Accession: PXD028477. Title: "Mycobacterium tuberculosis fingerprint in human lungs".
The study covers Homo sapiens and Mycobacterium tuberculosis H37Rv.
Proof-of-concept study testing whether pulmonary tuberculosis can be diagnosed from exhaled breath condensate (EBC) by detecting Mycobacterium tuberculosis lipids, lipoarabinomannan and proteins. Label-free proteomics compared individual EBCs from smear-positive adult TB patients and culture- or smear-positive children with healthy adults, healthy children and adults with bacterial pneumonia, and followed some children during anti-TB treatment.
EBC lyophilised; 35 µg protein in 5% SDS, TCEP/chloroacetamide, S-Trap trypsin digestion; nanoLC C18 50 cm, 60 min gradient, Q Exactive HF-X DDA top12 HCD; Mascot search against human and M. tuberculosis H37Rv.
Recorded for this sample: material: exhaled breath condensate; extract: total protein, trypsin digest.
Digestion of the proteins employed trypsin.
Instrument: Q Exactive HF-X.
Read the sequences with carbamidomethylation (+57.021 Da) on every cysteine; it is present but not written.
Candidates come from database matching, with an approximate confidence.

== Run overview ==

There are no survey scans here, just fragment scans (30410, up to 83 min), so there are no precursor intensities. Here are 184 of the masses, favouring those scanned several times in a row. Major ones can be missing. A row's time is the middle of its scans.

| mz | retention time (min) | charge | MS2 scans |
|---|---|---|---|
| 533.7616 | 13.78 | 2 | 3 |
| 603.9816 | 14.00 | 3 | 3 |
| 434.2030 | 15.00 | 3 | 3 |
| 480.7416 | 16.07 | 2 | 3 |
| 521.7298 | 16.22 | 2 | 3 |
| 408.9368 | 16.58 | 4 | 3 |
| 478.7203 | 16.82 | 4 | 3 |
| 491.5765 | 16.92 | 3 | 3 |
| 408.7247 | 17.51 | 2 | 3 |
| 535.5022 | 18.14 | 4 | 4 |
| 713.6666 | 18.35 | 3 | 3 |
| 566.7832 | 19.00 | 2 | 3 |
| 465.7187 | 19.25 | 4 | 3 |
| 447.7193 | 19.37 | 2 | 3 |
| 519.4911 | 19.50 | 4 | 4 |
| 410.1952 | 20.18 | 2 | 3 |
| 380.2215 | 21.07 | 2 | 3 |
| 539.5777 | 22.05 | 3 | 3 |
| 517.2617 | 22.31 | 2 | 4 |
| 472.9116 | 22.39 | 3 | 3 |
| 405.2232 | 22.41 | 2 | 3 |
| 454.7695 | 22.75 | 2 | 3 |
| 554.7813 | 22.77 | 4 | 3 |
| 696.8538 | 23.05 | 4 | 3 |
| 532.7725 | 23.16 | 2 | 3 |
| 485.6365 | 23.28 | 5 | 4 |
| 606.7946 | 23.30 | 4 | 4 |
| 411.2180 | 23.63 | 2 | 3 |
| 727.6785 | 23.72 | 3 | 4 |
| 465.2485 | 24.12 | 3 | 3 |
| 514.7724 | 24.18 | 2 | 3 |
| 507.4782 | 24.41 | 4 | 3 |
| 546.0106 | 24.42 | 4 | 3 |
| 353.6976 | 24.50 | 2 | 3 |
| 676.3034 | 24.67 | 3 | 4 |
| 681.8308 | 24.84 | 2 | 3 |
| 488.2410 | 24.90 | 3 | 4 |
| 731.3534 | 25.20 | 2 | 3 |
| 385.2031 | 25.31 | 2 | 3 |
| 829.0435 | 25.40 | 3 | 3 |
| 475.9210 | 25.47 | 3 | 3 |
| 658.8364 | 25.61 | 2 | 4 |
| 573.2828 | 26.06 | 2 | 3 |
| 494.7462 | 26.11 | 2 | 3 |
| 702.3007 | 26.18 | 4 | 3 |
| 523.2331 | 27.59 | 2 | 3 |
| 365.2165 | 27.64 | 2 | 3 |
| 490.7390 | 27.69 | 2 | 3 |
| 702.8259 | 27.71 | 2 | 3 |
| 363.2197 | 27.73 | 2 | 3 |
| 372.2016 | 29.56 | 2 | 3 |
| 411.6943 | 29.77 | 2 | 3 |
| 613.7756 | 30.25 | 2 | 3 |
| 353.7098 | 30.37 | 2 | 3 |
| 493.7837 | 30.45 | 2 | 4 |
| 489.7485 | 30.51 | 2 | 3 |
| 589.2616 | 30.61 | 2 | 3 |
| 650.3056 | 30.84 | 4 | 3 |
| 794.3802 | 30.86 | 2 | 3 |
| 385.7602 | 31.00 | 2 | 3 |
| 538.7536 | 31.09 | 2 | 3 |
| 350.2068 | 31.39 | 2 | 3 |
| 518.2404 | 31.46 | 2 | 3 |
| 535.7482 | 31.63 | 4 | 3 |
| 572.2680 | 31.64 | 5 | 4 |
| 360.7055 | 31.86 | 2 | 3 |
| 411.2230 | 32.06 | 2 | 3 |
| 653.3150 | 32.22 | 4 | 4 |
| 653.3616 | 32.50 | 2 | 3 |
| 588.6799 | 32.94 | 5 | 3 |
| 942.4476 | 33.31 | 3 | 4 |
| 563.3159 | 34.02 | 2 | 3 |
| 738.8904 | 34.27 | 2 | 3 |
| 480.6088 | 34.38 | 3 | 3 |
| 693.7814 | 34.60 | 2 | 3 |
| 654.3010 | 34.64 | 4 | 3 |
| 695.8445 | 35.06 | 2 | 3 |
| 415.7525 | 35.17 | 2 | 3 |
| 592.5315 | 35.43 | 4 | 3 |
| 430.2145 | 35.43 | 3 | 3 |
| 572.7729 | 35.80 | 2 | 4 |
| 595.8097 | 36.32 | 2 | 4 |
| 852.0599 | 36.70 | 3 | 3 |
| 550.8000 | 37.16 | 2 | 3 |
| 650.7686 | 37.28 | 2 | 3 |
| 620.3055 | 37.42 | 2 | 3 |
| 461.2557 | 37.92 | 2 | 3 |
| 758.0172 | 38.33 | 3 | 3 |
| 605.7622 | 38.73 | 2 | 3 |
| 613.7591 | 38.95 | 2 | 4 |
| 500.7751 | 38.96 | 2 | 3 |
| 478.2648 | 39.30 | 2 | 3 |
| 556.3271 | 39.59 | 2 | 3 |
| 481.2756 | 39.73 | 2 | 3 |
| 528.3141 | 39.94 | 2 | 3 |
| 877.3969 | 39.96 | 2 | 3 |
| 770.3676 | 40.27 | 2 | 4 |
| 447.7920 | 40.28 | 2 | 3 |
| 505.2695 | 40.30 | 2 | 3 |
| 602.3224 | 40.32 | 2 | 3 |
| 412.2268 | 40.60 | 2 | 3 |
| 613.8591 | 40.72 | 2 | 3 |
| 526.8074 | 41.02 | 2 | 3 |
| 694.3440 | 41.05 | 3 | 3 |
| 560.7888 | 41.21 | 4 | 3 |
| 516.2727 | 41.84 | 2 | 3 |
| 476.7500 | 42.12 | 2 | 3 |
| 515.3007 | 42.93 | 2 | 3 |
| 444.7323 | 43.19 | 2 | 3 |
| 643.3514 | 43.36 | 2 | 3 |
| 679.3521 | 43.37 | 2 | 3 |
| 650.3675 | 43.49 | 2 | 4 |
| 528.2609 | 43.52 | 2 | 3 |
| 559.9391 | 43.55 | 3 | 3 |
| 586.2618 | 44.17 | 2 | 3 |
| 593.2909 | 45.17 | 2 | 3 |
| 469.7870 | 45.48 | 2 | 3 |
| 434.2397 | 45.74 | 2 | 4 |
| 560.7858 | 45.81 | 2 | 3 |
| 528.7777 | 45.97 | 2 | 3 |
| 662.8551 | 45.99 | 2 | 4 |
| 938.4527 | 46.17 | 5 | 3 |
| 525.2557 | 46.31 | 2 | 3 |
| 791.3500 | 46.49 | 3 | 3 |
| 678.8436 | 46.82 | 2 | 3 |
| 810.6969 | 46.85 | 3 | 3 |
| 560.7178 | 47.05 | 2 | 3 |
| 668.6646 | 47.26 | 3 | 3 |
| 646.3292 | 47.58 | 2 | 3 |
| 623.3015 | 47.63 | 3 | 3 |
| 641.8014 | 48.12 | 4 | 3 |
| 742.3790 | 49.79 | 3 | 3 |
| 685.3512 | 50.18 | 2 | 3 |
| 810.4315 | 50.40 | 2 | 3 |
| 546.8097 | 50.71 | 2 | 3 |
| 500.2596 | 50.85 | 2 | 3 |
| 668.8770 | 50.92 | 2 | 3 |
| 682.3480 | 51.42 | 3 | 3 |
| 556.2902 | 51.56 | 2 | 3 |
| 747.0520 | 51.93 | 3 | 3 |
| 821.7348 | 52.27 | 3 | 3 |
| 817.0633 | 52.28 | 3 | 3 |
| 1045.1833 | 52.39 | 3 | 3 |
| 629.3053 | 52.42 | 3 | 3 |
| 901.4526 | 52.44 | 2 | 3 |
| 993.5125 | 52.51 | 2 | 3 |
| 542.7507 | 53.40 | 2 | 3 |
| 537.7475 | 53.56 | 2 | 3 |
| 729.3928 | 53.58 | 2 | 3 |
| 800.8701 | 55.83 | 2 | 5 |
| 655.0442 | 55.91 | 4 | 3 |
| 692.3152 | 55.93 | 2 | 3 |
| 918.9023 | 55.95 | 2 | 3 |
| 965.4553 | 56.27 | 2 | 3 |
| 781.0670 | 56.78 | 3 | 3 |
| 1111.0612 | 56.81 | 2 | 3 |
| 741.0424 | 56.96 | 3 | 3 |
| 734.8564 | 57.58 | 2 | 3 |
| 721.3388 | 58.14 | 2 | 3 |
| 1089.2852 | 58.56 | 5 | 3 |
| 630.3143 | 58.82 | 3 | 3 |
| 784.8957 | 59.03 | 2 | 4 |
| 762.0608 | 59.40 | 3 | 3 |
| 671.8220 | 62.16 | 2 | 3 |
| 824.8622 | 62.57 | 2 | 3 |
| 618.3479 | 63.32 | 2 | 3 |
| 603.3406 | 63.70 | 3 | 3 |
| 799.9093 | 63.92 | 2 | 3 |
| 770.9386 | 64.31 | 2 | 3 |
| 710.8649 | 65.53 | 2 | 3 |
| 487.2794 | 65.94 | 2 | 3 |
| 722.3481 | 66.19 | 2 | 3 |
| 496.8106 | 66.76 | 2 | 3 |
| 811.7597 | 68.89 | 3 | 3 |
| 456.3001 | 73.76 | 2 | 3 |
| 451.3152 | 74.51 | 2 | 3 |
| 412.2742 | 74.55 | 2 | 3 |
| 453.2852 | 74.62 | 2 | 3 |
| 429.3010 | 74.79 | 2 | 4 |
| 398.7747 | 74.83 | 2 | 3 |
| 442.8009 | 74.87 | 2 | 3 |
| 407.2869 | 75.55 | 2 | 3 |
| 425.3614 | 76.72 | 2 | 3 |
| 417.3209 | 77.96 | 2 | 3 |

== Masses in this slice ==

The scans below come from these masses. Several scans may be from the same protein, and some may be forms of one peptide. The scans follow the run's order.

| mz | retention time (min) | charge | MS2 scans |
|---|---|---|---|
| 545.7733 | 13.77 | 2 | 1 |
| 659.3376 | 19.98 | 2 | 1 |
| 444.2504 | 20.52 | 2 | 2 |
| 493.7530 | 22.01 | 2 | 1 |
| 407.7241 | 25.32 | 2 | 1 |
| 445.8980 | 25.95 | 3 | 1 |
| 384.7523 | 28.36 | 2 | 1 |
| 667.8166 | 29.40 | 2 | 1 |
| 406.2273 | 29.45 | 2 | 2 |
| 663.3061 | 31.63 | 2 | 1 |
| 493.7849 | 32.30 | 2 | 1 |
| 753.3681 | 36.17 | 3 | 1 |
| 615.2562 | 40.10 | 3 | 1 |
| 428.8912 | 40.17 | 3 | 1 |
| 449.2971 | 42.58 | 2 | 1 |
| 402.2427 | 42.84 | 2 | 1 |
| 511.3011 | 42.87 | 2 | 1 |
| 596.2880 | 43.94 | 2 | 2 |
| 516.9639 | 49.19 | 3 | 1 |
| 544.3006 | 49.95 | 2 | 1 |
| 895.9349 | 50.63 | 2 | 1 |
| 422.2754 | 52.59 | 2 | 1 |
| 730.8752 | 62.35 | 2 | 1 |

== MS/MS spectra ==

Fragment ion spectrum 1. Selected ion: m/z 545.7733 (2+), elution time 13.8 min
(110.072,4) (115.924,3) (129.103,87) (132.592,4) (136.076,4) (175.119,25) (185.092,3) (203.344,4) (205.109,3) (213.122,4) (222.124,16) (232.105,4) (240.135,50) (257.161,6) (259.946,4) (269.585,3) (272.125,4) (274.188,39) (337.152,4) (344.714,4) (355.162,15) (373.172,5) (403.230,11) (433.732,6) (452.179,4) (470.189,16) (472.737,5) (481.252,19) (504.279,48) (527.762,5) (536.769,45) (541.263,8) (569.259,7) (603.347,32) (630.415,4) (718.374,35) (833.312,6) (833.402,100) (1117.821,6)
Peptide candidates:
1. EKDDVTEVR (prob. 99%)
Ions assigned:
- y1, 175.119
- b2-18, 240.135
- y2-17, 257.161
- y2, 274.188
- b3-18, 355.162
- b3, 373.172
- y3, 403.230
- b4-18, 470.189
- y8-17^2, 472.737
- y8^2, 481.252
- y4, 504.279
- parent-18^2, 536.769
- b5-18, 569.259
- y5, 603.347
- y6, 718.374
- y7, 833.402

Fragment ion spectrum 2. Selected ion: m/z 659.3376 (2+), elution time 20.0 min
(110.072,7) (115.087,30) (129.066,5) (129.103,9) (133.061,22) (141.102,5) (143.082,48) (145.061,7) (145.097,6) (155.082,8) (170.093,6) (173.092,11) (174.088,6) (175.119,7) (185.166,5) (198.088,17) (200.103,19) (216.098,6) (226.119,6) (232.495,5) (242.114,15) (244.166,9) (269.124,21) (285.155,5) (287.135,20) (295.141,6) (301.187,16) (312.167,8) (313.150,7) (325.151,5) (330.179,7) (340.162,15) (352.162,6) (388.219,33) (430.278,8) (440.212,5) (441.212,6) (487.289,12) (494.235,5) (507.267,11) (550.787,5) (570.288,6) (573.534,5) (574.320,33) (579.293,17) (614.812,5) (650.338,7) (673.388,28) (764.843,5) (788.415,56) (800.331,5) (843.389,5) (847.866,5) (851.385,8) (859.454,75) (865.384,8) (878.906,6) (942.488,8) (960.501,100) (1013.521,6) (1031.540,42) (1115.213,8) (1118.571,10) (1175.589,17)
Peptide candidates:
1. AAGSATADVSVSGPK (prob. 99%)
Ions assigned:
- a2, 115.087
- AG internal, 129.066
- y1-18, 129.103
- b2, 143.082
- GS internal, 145.061
- AT-28 internal, 145.097
- GP internal, 155.082
- AT internal, 173.092
- AGS-18 internal, 198.088
- b3, 200.103
- AGS internal, 216.098
- SGP internal, 242.114
- y2, 244.166
- b4-18, 269.124
- b4, 287.135
- y3, 301.187
- b5-18, 340.162
- y4, 388.219
- b6-18, 441.212
- y5, 487.289
- y11-18^2, 507.267
- y12-18^2, 550.787
- y6, 574.320
- y13-18^2, 579.293
- y14-18^2, 614.812
- y7, 673.388
- y8, 788.415
- y9, 859.454
- y10-18, 942.488
- y10, 960.501
- y11-18, 1013.521
- y11, 1031.540
- y12, 1118.571
- y13, 1175.589

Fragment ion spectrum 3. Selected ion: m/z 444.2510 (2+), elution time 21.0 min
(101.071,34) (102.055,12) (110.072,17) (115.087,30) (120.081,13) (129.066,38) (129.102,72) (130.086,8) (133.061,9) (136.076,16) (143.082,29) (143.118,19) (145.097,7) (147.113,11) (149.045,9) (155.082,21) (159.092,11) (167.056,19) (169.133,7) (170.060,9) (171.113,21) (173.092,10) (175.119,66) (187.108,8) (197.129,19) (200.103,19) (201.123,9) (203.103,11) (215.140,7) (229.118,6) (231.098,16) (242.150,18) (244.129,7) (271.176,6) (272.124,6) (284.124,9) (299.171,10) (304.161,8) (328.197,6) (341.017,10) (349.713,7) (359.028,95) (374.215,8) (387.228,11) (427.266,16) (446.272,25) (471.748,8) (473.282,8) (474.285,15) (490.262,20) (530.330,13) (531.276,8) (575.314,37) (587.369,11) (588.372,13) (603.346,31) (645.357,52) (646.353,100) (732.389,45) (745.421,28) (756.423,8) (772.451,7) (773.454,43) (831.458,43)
Peptide candidates:
1. AAVAEALSR (prob. 99%)
Ions assigned:
- imm. E, 102.055
- a2, 115.087
- b2, 143.082
- y1, 175.119
- b3, 242.150
- AEA internal, 272.124
- y4, 446.272
- y5, 575.314
- y6, 646.353
- y7, 745.421

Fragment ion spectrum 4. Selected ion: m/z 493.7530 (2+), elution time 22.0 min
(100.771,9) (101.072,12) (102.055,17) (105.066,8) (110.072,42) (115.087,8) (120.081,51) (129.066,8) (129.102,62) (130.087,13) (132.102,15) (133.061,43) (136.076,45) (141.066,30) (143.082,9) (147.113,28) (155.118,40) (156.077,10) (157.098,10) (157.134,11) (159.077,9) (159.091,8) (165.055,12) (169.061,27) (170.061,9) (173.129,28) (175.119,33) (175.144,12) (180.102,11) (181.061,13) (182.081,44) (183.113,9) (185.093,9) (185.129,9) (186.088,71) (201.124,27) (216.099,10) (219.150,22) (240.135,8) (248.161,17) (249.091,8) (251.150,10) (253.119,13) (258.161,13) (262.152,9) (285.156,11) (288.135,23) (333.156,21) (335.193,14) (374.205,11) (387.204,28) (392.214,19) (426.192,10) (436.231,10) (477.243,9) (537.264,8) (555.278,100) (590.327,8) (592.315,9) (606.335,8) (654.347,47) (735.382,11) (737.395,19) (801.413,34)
Peptide candidates:
1. ANFVYGSTK (prob. 99%)
Ions assigned:
- imm. F, 120.081
- y1-18, 129.102
- y1-17, 130.087
- imm. Y, 136.076
- y1, 147.113
- b2-17, 169.061
- b2, 186.088
- y2, 248.161
- b3, 333.156
- y3, 335.193
- y4-18, 374.205
- y4, 392.214
- y5-18, 537.264
- y5, 555.278
- y6, 654.347
- y7, 801.413

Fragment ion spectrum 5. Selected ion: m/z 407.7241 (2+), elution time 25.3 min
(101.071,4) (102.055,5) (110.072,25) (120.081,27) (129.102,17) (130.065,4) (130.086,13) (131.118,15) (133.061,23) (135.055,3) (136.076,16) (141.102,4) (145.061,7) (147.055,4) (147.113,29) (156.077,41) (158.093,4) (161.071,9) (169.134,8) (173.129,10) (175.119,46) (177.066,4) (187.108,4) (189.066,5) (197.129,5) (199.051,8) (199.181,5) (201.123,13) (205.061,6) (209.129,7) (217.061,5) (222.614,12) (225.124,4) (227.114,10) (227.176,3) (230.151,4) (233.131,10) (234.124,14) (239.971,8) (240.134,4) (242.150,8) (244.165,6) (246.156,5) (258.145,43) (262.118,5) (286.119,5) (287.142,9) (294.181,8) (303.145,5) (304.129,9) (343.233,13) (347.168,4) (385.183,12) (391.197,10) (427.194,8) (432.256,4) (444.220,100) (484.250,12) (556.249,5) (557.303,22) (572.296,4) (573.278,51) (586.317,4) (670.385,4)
Peptide candidates:
1. SGLLPGDR (prob. 98%)
Ions assigned:
- b2, 145.061
- y1-17, 158.093
- y1, 175.119
- y4^2, 222.614
- a3, 230.151
- b3-18, 240.134
- b3, 258.145
- y3, 347.168
- y4-17, 427.194
- y4, 444.220
- y5, 557.303
- y6, 670.385

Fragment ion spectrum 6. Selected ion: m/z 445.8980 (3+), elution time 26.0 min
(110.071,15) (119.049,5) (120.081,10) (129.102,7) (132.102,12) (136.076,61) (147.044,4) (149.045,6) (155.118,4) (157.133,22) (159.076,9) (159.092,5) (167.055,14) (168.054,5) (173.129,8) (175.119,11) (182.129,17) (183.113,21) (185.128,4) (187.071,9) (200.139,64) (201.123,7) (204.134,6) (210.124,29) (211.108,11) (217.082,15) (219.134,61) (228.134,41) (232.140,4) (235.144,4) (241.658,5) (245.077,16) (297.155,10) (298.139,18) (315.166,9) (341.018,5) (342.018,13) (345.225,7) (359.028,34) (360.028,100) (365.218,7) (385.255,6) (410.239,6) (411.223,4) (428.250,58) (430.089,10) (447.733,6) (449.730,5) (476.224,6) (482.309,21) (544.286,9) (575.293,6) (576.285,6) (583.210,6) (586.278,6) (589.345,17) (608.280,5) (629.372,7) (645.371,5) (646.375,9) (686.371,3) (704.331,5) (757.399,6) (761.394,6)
Peptide candidates:
1. ALDAAHAAAPGWGK (prob. 90%)
Ions assigned:
- imm. H, 110.071
- y1-18, 129.102
- a2, 157.133
- imm. W, 159.092
- b2, 185.128
- y2, 204.134
- y9^2, 447.733
- y5, 544.286
- y12^2, 576.285
- b13-18^2, 586.278
- y7, 686.371
- y8, 757.399

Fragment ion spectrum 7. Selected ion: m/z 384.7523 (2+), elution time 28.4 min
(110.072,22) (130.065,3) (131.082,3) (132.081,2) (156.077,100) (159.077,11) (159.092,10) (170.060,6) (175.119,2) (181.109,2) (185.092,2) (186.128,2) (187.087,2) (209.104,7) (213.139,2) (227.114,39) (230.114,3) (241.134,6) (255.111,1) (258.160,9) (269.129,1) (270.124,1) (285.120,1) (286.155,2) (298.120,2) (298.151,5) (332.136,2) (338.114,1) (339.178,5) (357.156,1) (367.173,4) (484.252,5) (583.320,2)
Peptide candidates:
1. AGPLIAVK (prob. 60%)
2. something unlisted (prob. 40%)
Ions assigned: none

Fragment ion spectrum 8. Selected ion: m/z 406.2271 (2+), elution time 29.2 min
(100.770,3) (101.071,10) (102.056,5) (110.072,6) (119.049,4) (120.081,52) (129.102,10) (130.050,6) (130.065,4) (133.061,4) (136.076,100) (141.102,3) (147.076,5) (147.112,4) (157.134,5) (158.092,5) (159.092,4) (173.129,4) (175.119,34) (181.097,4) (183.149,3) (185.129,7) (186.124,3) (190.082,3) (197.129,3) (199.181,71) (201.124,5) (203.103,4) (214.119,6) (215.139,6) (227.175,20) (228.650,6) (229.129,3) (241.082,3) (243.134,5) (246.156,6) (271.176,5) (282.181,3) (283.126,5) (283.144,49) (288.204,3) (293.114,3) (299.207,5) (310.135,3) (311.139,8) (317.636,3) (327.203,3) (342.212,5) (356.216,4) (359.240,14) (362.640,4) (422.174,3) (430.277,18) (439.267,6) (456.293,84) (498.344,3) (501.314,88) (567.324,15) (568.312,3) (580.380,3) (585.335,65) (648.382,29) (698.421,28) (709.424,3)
Peptide candidates:
1. YFAAAIR (prob. 99%)
Ions assigned:
- imm. F, 120.081
- imm. Y, 136.076
- AI-28 internal, 157.134
- y1-17, 158.092
- y1, 175.119
- AI internal, 185.129
- AAA internal, 214.119
- y2-17, 271.176
- a2, 283.144
- y2, 288.204
- b2, 311.139
- AAAI internal, 327.203
- y3-17, 342.212
- y3, 359.240
- y4, 430.277
- y5, 501.314
- y6, 648.382
Likely co-fragmented peptide: IIEPLAR, 2+, precursor 406.25. Ions: b2 227.175, y2 246.156, b3 356.216, y4 456.293, y5 585.335, y6 698.421

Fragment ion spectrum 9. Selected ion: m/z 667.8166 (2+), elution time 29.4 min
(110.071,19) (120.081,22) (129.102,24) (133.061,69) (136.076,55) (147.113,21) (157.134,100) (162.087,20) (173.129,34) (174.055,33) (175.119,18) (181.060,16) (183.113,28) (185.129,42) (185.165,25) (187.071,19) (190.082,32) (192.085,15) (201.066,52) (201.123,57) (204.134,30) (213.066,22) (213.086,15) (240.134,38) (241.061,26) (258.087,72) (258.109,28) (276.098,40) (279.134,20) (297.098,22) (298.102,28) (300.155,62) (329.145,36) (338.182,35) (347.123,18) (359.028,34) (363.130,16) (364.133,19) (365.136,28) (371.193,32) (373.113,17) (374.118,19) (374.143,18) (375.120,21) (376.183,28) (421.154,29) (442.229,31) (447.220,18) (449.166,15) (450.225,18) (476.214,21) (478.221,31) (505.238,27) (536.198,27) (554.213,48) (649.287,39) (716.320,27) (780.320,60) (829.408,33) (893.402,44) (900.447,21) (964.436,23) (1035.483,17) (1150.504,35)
Peptide candidates:
1. ALDAAIDM(ox)AAGN(deam)GK (prob. 95%)
Ions assigned:
- y1-18, 129.102
- y1, 147.113
- a2, 157.134
- b2, 185.129
- y2, 204.134
- DAA internal, 258.109
- b3, 300.155
- b4, 371.193
- y4, 376.183
- b5, 442.229
- y5, 447.220
- y8-64, 716.320
- y8, 780.320
- y9-64, 829.408
- y9, 893.402
- y10-64, 900.447
- y10, 964.436
- y11, 1035.483
- y12, 1150.504

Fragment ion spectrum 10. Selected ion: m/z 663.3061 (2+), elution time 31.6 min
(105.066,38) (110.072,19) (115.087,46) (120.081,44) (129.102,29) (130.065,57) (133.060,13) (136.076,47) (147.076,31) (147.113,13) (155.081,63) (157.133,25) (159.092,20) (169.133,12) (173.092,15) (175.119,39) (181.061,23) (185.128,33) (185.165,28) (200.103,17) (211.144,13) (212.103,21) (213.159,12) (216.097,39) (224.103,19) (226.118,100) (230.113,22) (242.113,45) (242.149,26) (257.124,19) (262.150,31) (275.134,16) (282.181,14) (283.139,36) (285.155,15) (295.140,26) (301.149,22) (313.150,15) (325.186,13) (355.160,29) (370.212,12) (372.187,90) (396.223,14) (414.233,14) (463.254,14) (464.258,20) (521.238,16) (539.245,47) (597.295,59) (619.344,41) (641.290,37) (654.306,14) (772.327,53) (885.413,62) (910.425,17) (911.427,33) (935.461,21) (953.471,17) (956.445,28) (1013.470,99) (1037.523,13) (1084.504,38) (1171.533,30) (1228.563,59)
Peptide candidates:
1. PGSAGALMSYESR (prob. 90%)
Ions assigned:
- imm. Y, 136.076
- b2, 155.081
- y1, 175.119
- AGA internal, 200.103
- GSA internal, 216.097
- b3-18, 224.103
- b3, 242.113
- GAL internal, 242.149
- y2, 262.150
- a4, 285.155
- b4-18, 295.140
- b4, 313.150
- y5, 641.290
- parent-18^2, 654.306
- y6, 772.327
- y7, 885.413
- y8, 956.445
- y9, 1013.470
- y10, 1084.504
- y11, 1171.533
- y12, 1228.563

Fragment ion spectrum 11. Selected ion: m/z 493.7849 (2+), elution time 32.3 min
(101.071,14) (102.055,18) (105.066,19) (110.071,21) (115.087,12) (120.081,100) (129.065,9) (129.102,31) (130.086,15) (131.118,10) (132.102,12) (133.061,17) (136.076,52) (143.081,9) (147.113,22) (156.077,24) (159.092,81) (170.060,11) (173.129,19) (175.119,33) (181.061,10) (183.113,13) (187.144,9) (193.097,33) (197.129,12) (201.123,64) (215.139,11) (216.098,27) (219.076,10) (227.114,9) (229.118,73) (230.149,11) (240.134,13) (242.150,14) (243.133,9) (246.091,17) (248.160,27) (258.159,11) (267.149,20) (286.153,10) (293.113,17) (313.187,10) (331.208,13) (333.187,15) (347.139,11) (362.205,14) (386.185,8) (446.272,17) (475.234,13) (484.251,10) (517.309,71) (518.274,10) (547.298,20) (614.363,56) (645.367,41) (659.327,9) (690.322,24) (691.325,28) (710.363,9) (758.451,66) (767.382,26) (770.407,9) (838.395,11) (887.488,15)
Peptide candidates:
1. VELQALASR (prob. 99%)
Ions assigned:
- imm. Q, 101.071
- imm. E, 102.055
- y1, 175.119
- a2, 201.123
- b2, 229.118
- LQA internal, 313.187
- y3, 333.187
- y4, 446.272
- y5, 517.309
- y6, 645.367
- y7, 758.451
- y8, 887.488

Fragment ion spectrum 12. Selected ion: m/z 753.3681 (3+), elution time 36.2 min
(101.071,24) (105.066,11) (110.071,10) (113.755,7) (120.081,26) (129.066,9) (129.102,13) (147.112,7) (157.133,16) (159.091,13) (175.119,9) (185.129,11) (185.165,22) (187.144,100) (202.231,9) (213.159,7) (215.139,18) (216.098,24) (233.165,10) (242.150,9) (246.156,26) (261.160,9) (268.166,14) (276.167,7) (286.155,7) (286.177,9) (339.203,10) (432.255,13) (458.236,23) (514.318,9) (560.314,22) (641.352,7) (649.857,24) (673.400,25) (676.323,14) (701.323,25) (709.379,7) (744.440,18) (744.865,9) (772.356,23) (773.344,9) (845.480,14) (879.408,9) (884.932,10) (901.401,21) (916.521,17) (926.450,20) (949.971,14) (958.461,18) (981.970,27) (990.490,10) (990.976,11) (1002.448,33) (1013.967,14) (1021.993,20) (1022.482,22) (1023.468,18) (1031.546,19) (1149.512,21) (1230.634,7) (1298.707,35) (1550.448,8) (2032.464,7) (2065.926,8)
Peptide candidates:
1. TLQM(ox)M(ox)GEHPGLDATAIQTVGR (prob. 99%)
Ions assigned:
- imm. Q, 101.071
- imm. H, 110.071
- y1, 175.119
- a2, 187.144
- b2, 215.139
- PGL internal, 268.166
- TAI internal, 286.177
- y4, 432.255
- y5, 560.314
- y13-17^2, 641.352
- y13^2, 649.857
- y6, 673.400
- y14-18^2, 709.379
- y7, 744.440
- y8, 845.480
- y17^2, 884.932
- y9, 916.521
- y18-64^2, 926.450
- y18^2, 958.461
- y19-64^2, 990.490
- y19^2, 1022.482
- y10, 1031.546
- y13, 1298.707

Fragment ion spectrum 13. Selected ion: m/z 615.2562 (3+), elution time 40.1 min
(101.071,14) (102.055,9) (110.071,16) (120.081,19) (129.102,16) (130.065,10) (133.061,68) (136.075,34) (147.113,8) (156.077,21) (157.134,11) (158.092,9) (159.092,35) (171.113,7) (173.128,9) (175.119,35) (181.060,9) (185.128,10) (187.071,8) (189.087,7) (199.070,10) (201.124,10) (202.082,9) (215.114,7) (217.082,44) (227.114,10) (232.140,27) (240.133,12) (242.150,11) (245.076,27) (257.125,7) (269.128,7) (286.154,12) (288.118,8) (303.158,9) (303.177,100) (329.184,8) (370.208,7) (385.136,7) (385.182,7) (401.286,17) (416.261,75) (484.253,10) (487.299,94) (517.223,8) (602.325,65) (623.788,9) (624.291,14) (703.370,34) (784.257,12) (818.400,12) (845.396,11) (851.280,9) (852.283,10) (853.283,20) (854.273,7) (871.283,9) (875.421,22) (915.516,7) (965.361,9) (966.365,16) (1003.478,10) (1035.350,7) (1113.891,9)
Peptide candidates: none found

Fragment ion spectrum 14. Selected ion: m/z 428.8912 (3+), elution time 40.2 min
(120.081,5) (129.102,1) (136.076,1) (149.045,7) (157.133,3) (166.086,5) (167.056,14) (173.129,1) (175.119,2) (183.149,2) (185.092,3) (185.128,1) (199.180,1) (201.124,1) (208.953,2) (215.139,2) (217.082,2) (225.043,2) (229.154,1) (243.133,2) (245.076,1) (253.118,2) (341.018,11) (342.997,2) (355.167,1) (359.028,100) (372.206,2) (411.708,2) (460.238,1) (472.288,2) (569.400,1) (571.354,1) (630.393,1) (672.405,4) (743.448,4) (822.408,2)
Peptide candidates:
1. KAAEHGDLPLSF (prob. 90%)
Ions assigned:
- imm. F, 120.081
- y1, 166.086
- y2, 253.118
- b7^2, 355.167
- b8^2, 411.708
- b9^2, 460.238
- b8, 822.408

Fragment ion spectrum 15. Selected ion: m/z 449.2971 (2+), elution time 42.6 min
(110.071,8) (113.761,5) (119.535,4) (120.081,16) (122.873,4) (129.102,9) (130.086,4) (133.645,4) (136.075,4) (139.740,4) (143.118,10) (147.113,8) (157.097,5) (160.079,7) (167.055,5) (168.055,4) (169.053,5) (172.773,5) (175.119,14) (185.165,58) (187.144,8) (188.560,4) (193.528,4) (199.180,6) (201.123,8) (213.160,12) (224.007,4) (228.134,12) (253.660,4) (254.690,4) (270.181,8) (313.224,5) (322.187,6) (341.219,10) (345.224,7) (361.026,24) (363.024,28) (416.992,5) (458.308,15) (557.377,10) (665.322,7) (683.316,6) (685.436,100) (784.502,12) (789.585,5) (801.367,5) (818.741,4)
Peptide candidates:
1. LVGAVLIGR (prob. 99%)
Ions assigned:
- VG-28 internal, 129.102
- VG internal, 157.097
- y1, 175.119
- a2, 185.165
- b2, 213.160
- VGA internal, 228.134
- b3, 270.181
- a4, 313.224
- b4, 341.219
- y3, 345.224
- y4, 458.308
- y5, 557.377
- y7, 685.436
- y8, 784.502

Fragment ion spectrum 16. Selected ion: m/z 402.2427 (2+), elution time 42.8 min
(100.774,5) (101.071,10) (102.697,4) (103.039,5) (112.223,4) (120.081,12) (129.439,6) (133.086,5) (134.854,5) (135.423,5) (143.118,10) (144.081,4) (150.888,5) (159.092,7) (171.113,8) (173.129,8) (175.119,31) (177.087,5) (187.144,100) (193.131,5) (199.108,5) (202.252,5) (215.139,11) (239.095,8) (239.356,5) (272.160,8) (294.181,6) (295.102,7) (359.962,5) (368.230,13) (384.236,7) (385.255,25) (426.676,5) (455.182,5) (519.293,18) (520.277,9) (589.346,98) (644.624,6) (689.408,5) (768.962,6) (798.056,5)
Peptide candidates: no peptide assigned

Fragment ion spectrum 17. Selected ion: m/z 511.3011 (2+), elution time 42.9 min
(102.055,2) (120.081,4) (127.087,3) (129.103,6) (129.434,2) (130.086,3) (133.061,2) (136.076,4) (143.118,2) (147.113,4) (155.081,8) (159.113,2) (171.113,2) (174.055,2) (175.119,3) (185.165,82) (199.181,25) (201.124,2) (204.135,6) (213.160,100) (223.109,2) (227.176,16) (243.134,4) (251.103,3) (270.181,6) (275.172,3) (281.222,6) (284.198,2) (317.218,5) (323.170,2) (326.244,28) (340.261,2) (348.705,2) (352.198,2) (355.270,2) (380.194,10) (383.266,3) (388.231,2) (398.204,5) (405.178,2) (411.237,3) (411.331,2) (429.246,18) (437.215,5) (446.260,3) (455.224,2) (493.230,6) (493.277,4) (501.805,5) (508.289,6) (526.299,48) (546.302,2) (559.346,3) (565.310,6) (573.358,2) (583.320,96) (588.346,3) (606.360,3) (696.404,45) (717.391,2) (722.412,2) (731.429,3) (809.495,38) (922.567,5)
Peptide candidates:
1. VLSYIEIGK (prob. 99%)
Ions assigned:
- imm. E, 102.055
- y1-18, 129.103
- y1-17, 130.086
- imm. Y, 136.076
- y1, 147.113
- a2, 185.165
- y2, 204.135
- b2, 213.160
- y3, 317.218
- y4, 446.260
- SYIE internal, 493.230
- y5, 559.346
- y6, 722.412

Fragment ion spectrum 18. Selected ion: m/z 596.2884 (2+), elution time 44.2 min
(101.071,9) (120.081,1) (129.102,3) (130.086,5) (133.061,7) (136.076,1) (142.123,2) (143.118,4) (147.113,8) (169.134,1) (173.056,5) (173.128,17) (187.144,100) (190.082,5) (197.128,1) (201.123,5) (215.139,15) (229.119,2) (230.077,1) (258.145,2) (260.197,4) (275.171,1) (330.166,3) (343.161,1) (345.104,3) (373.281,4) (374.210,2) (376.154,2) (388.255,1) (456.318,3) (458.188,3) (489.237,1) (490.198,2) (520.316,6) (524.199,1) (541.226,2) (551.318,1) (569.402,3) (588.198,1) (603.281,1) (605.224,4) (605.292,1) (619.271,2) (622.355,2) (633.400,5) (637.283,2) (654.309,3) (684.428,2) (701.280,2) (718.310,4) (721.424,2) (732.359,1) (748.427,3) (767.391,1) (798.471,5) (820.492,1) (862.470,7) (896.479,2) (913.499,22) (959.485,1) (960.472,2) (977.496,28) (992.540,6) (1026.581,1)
Peptide candidates:
1. ASAM(ox)ELLQAAGN (prob. 90%)
Ions assigned:
- imm. Q, 101.071
- y1, 133.061
- y2-17, 173.056
- y2, 190.082
- b6, 619.271
- b7, 732.359

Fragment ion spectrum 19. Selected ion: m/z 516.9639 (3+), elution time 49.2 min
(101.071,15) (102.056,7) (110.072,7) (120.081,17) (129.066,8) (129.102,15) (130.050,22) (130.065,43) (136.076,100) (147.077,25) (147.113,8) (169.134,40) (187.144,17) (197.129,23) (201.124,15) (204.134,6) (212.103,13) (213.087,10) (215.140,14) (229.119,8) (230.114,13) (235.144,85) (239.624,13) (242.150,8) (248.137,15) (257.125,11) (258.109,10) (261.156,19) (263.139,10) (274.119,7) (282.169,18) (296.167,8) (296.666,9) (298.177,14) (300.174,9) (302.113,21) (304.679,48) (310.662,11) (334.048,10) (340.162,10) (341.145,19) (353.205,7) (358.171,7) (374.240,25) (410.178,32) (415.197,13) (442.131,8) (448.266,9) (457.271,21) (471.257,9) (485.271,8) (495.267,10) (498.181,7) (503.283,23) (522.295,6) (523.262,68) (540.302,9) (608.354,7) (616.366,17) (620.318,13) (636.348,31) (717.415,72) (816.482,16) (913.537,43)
Peptide candidates:
1. ASHNLIPVTLELGGK (prob. 99%)
Ions assigned:
- imm. E, 102.056
- imm. H, 110.072
- y1-18, 129.102
- y1, 147.113
- y2, 204.134
- y3, 261.156
- PVT internal, 298.177
- y6-17^2, 300.174
- y4, 374.240
- b4, 410.178
- y9-18^2, 448.266
- y9^2, 457.271
- y5-18, 485.271
- a5, 495.267
- y5, 503.283
- b5, 523.262
- PVTLE internal, 540.302
- a6, 608.354
- y6, 616.366
- b6, 636.348
- y7, 717.415
- y8, 816.482
- y9, 913.537

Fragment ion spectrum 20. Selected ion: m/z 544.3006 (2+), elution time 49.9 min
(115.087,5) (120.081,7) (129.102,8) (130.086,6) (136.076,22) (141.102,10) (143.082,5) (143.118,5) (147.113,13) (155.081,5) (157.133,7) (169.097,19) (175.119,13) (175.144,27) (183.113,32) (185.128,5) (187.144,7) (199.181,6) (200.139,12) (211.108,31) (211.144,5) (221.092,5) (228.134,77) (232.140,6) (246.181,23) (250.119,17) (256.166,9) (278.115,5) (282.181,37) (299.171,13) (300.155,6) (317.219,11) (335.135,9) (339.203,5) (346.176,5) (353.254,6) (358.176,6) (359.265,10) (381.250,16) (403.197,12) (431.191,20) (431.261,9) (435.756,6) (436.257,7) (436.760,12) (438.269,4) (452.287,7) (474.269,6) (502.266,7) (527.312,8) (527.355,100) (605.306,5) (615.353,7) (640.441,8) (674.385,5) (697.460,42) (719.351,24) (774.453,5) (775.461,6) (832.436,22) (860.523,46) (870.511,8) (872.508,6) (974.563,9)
Peptide candidates:
1. AAILNMIADR (prob. 90%)
Ions assigned:
- a2, 115.087
- b2, 143.082
- y1, 175.119
- b3, 256.166
- y4, 474.269
- y5, 605.306
- y6, 719.351
- y7, 832.436
Likely co-fragmented peptide: LNYGIPAIVK, 2+, precursor 544.33. Ions: y1 147.113, b2 228.134, y2 246.181, y3 359.265, y5 527.355, y6 640.441, y7 697.460, y8 860.523, y9 974.563

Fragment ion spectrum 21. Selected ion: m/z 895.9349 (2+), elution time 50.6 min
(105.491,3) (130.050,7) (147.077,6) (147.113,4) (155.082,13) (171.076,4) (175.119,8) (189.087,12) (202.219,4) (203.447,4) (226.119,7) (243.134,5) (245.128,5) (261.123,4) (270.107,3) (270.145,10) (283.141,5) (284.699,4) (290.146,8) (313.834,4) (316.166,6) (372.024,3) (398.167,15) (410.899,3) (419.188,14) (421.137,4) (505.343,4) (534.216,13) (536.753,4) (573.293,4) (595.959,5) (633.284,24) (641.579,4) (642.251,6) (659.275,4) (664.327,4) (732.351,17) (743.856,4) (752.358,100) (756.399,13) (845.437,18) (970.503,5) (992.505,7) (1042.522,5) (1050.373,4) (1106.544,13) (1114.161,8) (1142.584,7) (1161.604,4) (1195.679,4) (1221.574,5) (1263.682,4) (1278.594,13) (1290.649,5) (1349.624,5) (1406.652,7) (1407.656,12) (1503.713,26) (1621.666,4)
Peptide candidates:
1. TSVPGAGDNFLVVDEDR (prob. 99%)
Ions assigned:
- PG internal, 155.082
- b2-18, 171.076
- y1, 175.119
- b2, 189.087
- PGA internal, 226.119
- b3-18, 270.145
- PGAG internal, 283.141
- y2, 290.146
- PGAGD internal, 398.167
- y3, 419.188
- y4, 534.216
- y5, 633.284
- y6, 732.351
- y14^2, 752.358
- y7, 845.437
- y8, 992.505
- y9, 1106.544
- y10, 1221.574
- y11, 1278.594
- y12, 1349.624
- y13, 1406.652
- y14, 1503.713

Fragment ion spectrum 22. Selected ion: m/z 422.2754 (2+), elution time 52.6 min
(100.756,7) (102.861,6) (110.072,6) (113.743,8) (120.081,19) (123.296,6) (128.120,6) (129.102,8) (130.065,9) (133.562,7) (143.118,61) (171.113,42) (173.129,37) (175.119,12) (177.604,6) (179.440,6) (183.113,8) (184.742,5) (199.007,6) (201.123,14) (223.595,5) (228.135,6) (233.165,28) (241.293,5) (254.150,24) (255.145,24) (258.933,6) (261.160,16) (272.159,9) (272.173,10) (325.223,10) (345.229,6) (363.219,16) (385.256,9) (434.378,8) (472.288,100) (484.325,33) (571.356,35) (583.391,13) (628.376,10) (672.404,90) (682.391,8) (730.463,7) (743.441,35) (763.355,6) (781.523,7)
Peptide candidates:
1. LFVPVLR (prob. 75%)
2. something unlisted (prob. 25%)
Ions assigned:
- imm. F, 120.081
- y1, 175.119
- a2, 233.165
- b2, 261.160
- y4, 484.325
- y5, 583.391
- y6, 730.463
Likely co-fragmented peptide: VATVSLPR, 2+, precursor 421.76. Ions: b2 171.113, b3 272.159, y2 272.173, y3 385.256, y4 472.288, y5 571.356, y6 672.404, y7 743.441

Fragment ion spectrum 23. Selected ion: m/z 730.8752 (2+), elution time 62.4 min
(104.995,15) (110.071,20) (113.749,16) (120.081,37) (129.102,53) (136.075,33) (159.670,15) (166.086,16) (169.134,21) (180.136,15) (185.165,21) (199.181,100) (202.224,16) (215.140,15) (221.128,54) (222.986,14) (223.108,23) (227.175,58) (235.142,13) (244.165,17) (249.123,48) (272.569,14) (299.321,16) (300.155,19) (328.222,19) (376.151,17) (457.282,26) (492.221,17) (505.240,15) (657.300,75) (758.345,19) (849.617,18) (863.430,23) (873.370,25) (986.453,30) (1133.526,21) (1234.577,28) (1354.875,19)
Peptide candidates:
1. LITFIDTPGHEAF (prob. 99%)
Ions assigned:
- imm. H, 110.071
- imm. F, 120.081
- y1, 166.086
- a2, 199.181
- IT internal, 215.140
- TF-28 internal, 221.128
- b2, 227.175
- TF internal, 249.123
- b3, 328.222
- b4-18, 457.282
- PGHEA internal, 492.221
- y6, 657.300
- y7, 758.345
- y8, 873.370
- y9, 986.453
- y10, 1133.526
- y11, 1234.577

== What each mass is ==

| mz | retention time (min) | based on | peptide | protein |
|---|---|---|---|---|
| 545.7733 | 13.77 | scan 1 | EKDDVTEVR | infB |
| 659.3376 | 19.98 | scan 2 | AAGSATADVSVSGPK | mtb12 |
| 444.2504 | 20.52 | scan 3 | AAVAEALSR | murD |
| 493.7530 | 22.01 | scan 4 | ANFVYGSTK | dprE2 |
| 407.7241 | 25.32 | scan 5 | SGLLPGDR | fadD7 |
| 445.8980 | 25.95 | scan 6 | ALDAAHAAAPGWGK | Rv0458 |
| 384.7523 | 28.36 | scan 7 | AGPLIAVK (uncertain) | Rv0785 (or a close relative), if the peptide is right |
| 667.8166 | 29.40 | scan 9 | ALDAAIDM(ox)AAGN(deam)GK | infB |
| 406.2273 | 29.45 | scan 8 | YFAAAIR | Rv0458 |
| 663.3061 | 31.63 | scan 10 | PGSAGALMSYESR | Rv0458 |
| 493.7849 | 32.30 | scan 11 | VELQALASR | Probable oxidoreductase (O33177) |
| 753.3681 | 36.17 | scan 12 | TLQM(ox)M(ox)GEHPGLDATAIQTVGR | Rv0187 |
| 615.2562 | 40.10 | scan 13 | no label | - |
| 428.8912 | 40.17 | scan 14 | KAAEHGDLPLSF | mtb12 |
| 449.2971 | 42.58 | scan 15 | LVGAVLIGR | murD |
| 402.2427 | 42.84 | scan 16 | no label | - |
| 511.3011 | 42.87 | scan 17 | VLSYIEIGK | Rv0458 |
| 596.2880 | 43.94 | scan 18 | ASAM(ox)ELLQAAGN | mtb12 |
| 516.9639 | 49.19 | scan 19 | ASHNLIPVTLELGGK | Rv0458 |
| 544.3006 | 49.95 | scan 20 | AAILNMIADR | Rv0458 |
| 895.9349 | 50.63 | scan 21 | TSVPGAGDNFLVVDEDR | infB |
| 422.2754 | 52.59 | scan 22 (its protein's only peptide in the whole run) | LFVPVLR (uncertain) | Probable sugar-binding lipoprotein (O53485), if the peptide is right (rests on one peptide) |
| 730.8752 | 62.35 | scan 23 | LITFIDTPGHEAF | infB |

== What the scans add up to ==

- Scans 1, 9, 21 and 23: 4 peptides of Translation initiation factor IF-2 (infB, P9WKK1). These scans cover residues 78-91, 450-462, 644-660 and 861-869 of its 900 residues.
- Scans 2, 14 and 18: 3 peptides of Low molecular weight antigen MTB12 (mtb12, P9WIN7). These scans cover residues 101-112, 121-135 and 157-168 of its 168 residues.
- Scans 3 and 15: 2 peptides of UDP-N-acetylmuramoylalanine--D-glutamate ligase (murD, P9WJL4). These scans cover residues 382-390 and 393-401 of its 496 residues.
- Scans 6, 8, 10, 17, 19 and 20: 6 peptides of Probable aldehyde dehydrogenase (Rv0458, P9WNY1). These scans cover residues 7-19, 62-75, 82-91, 128-134, 253-267 and 353-361 of its 507 residues.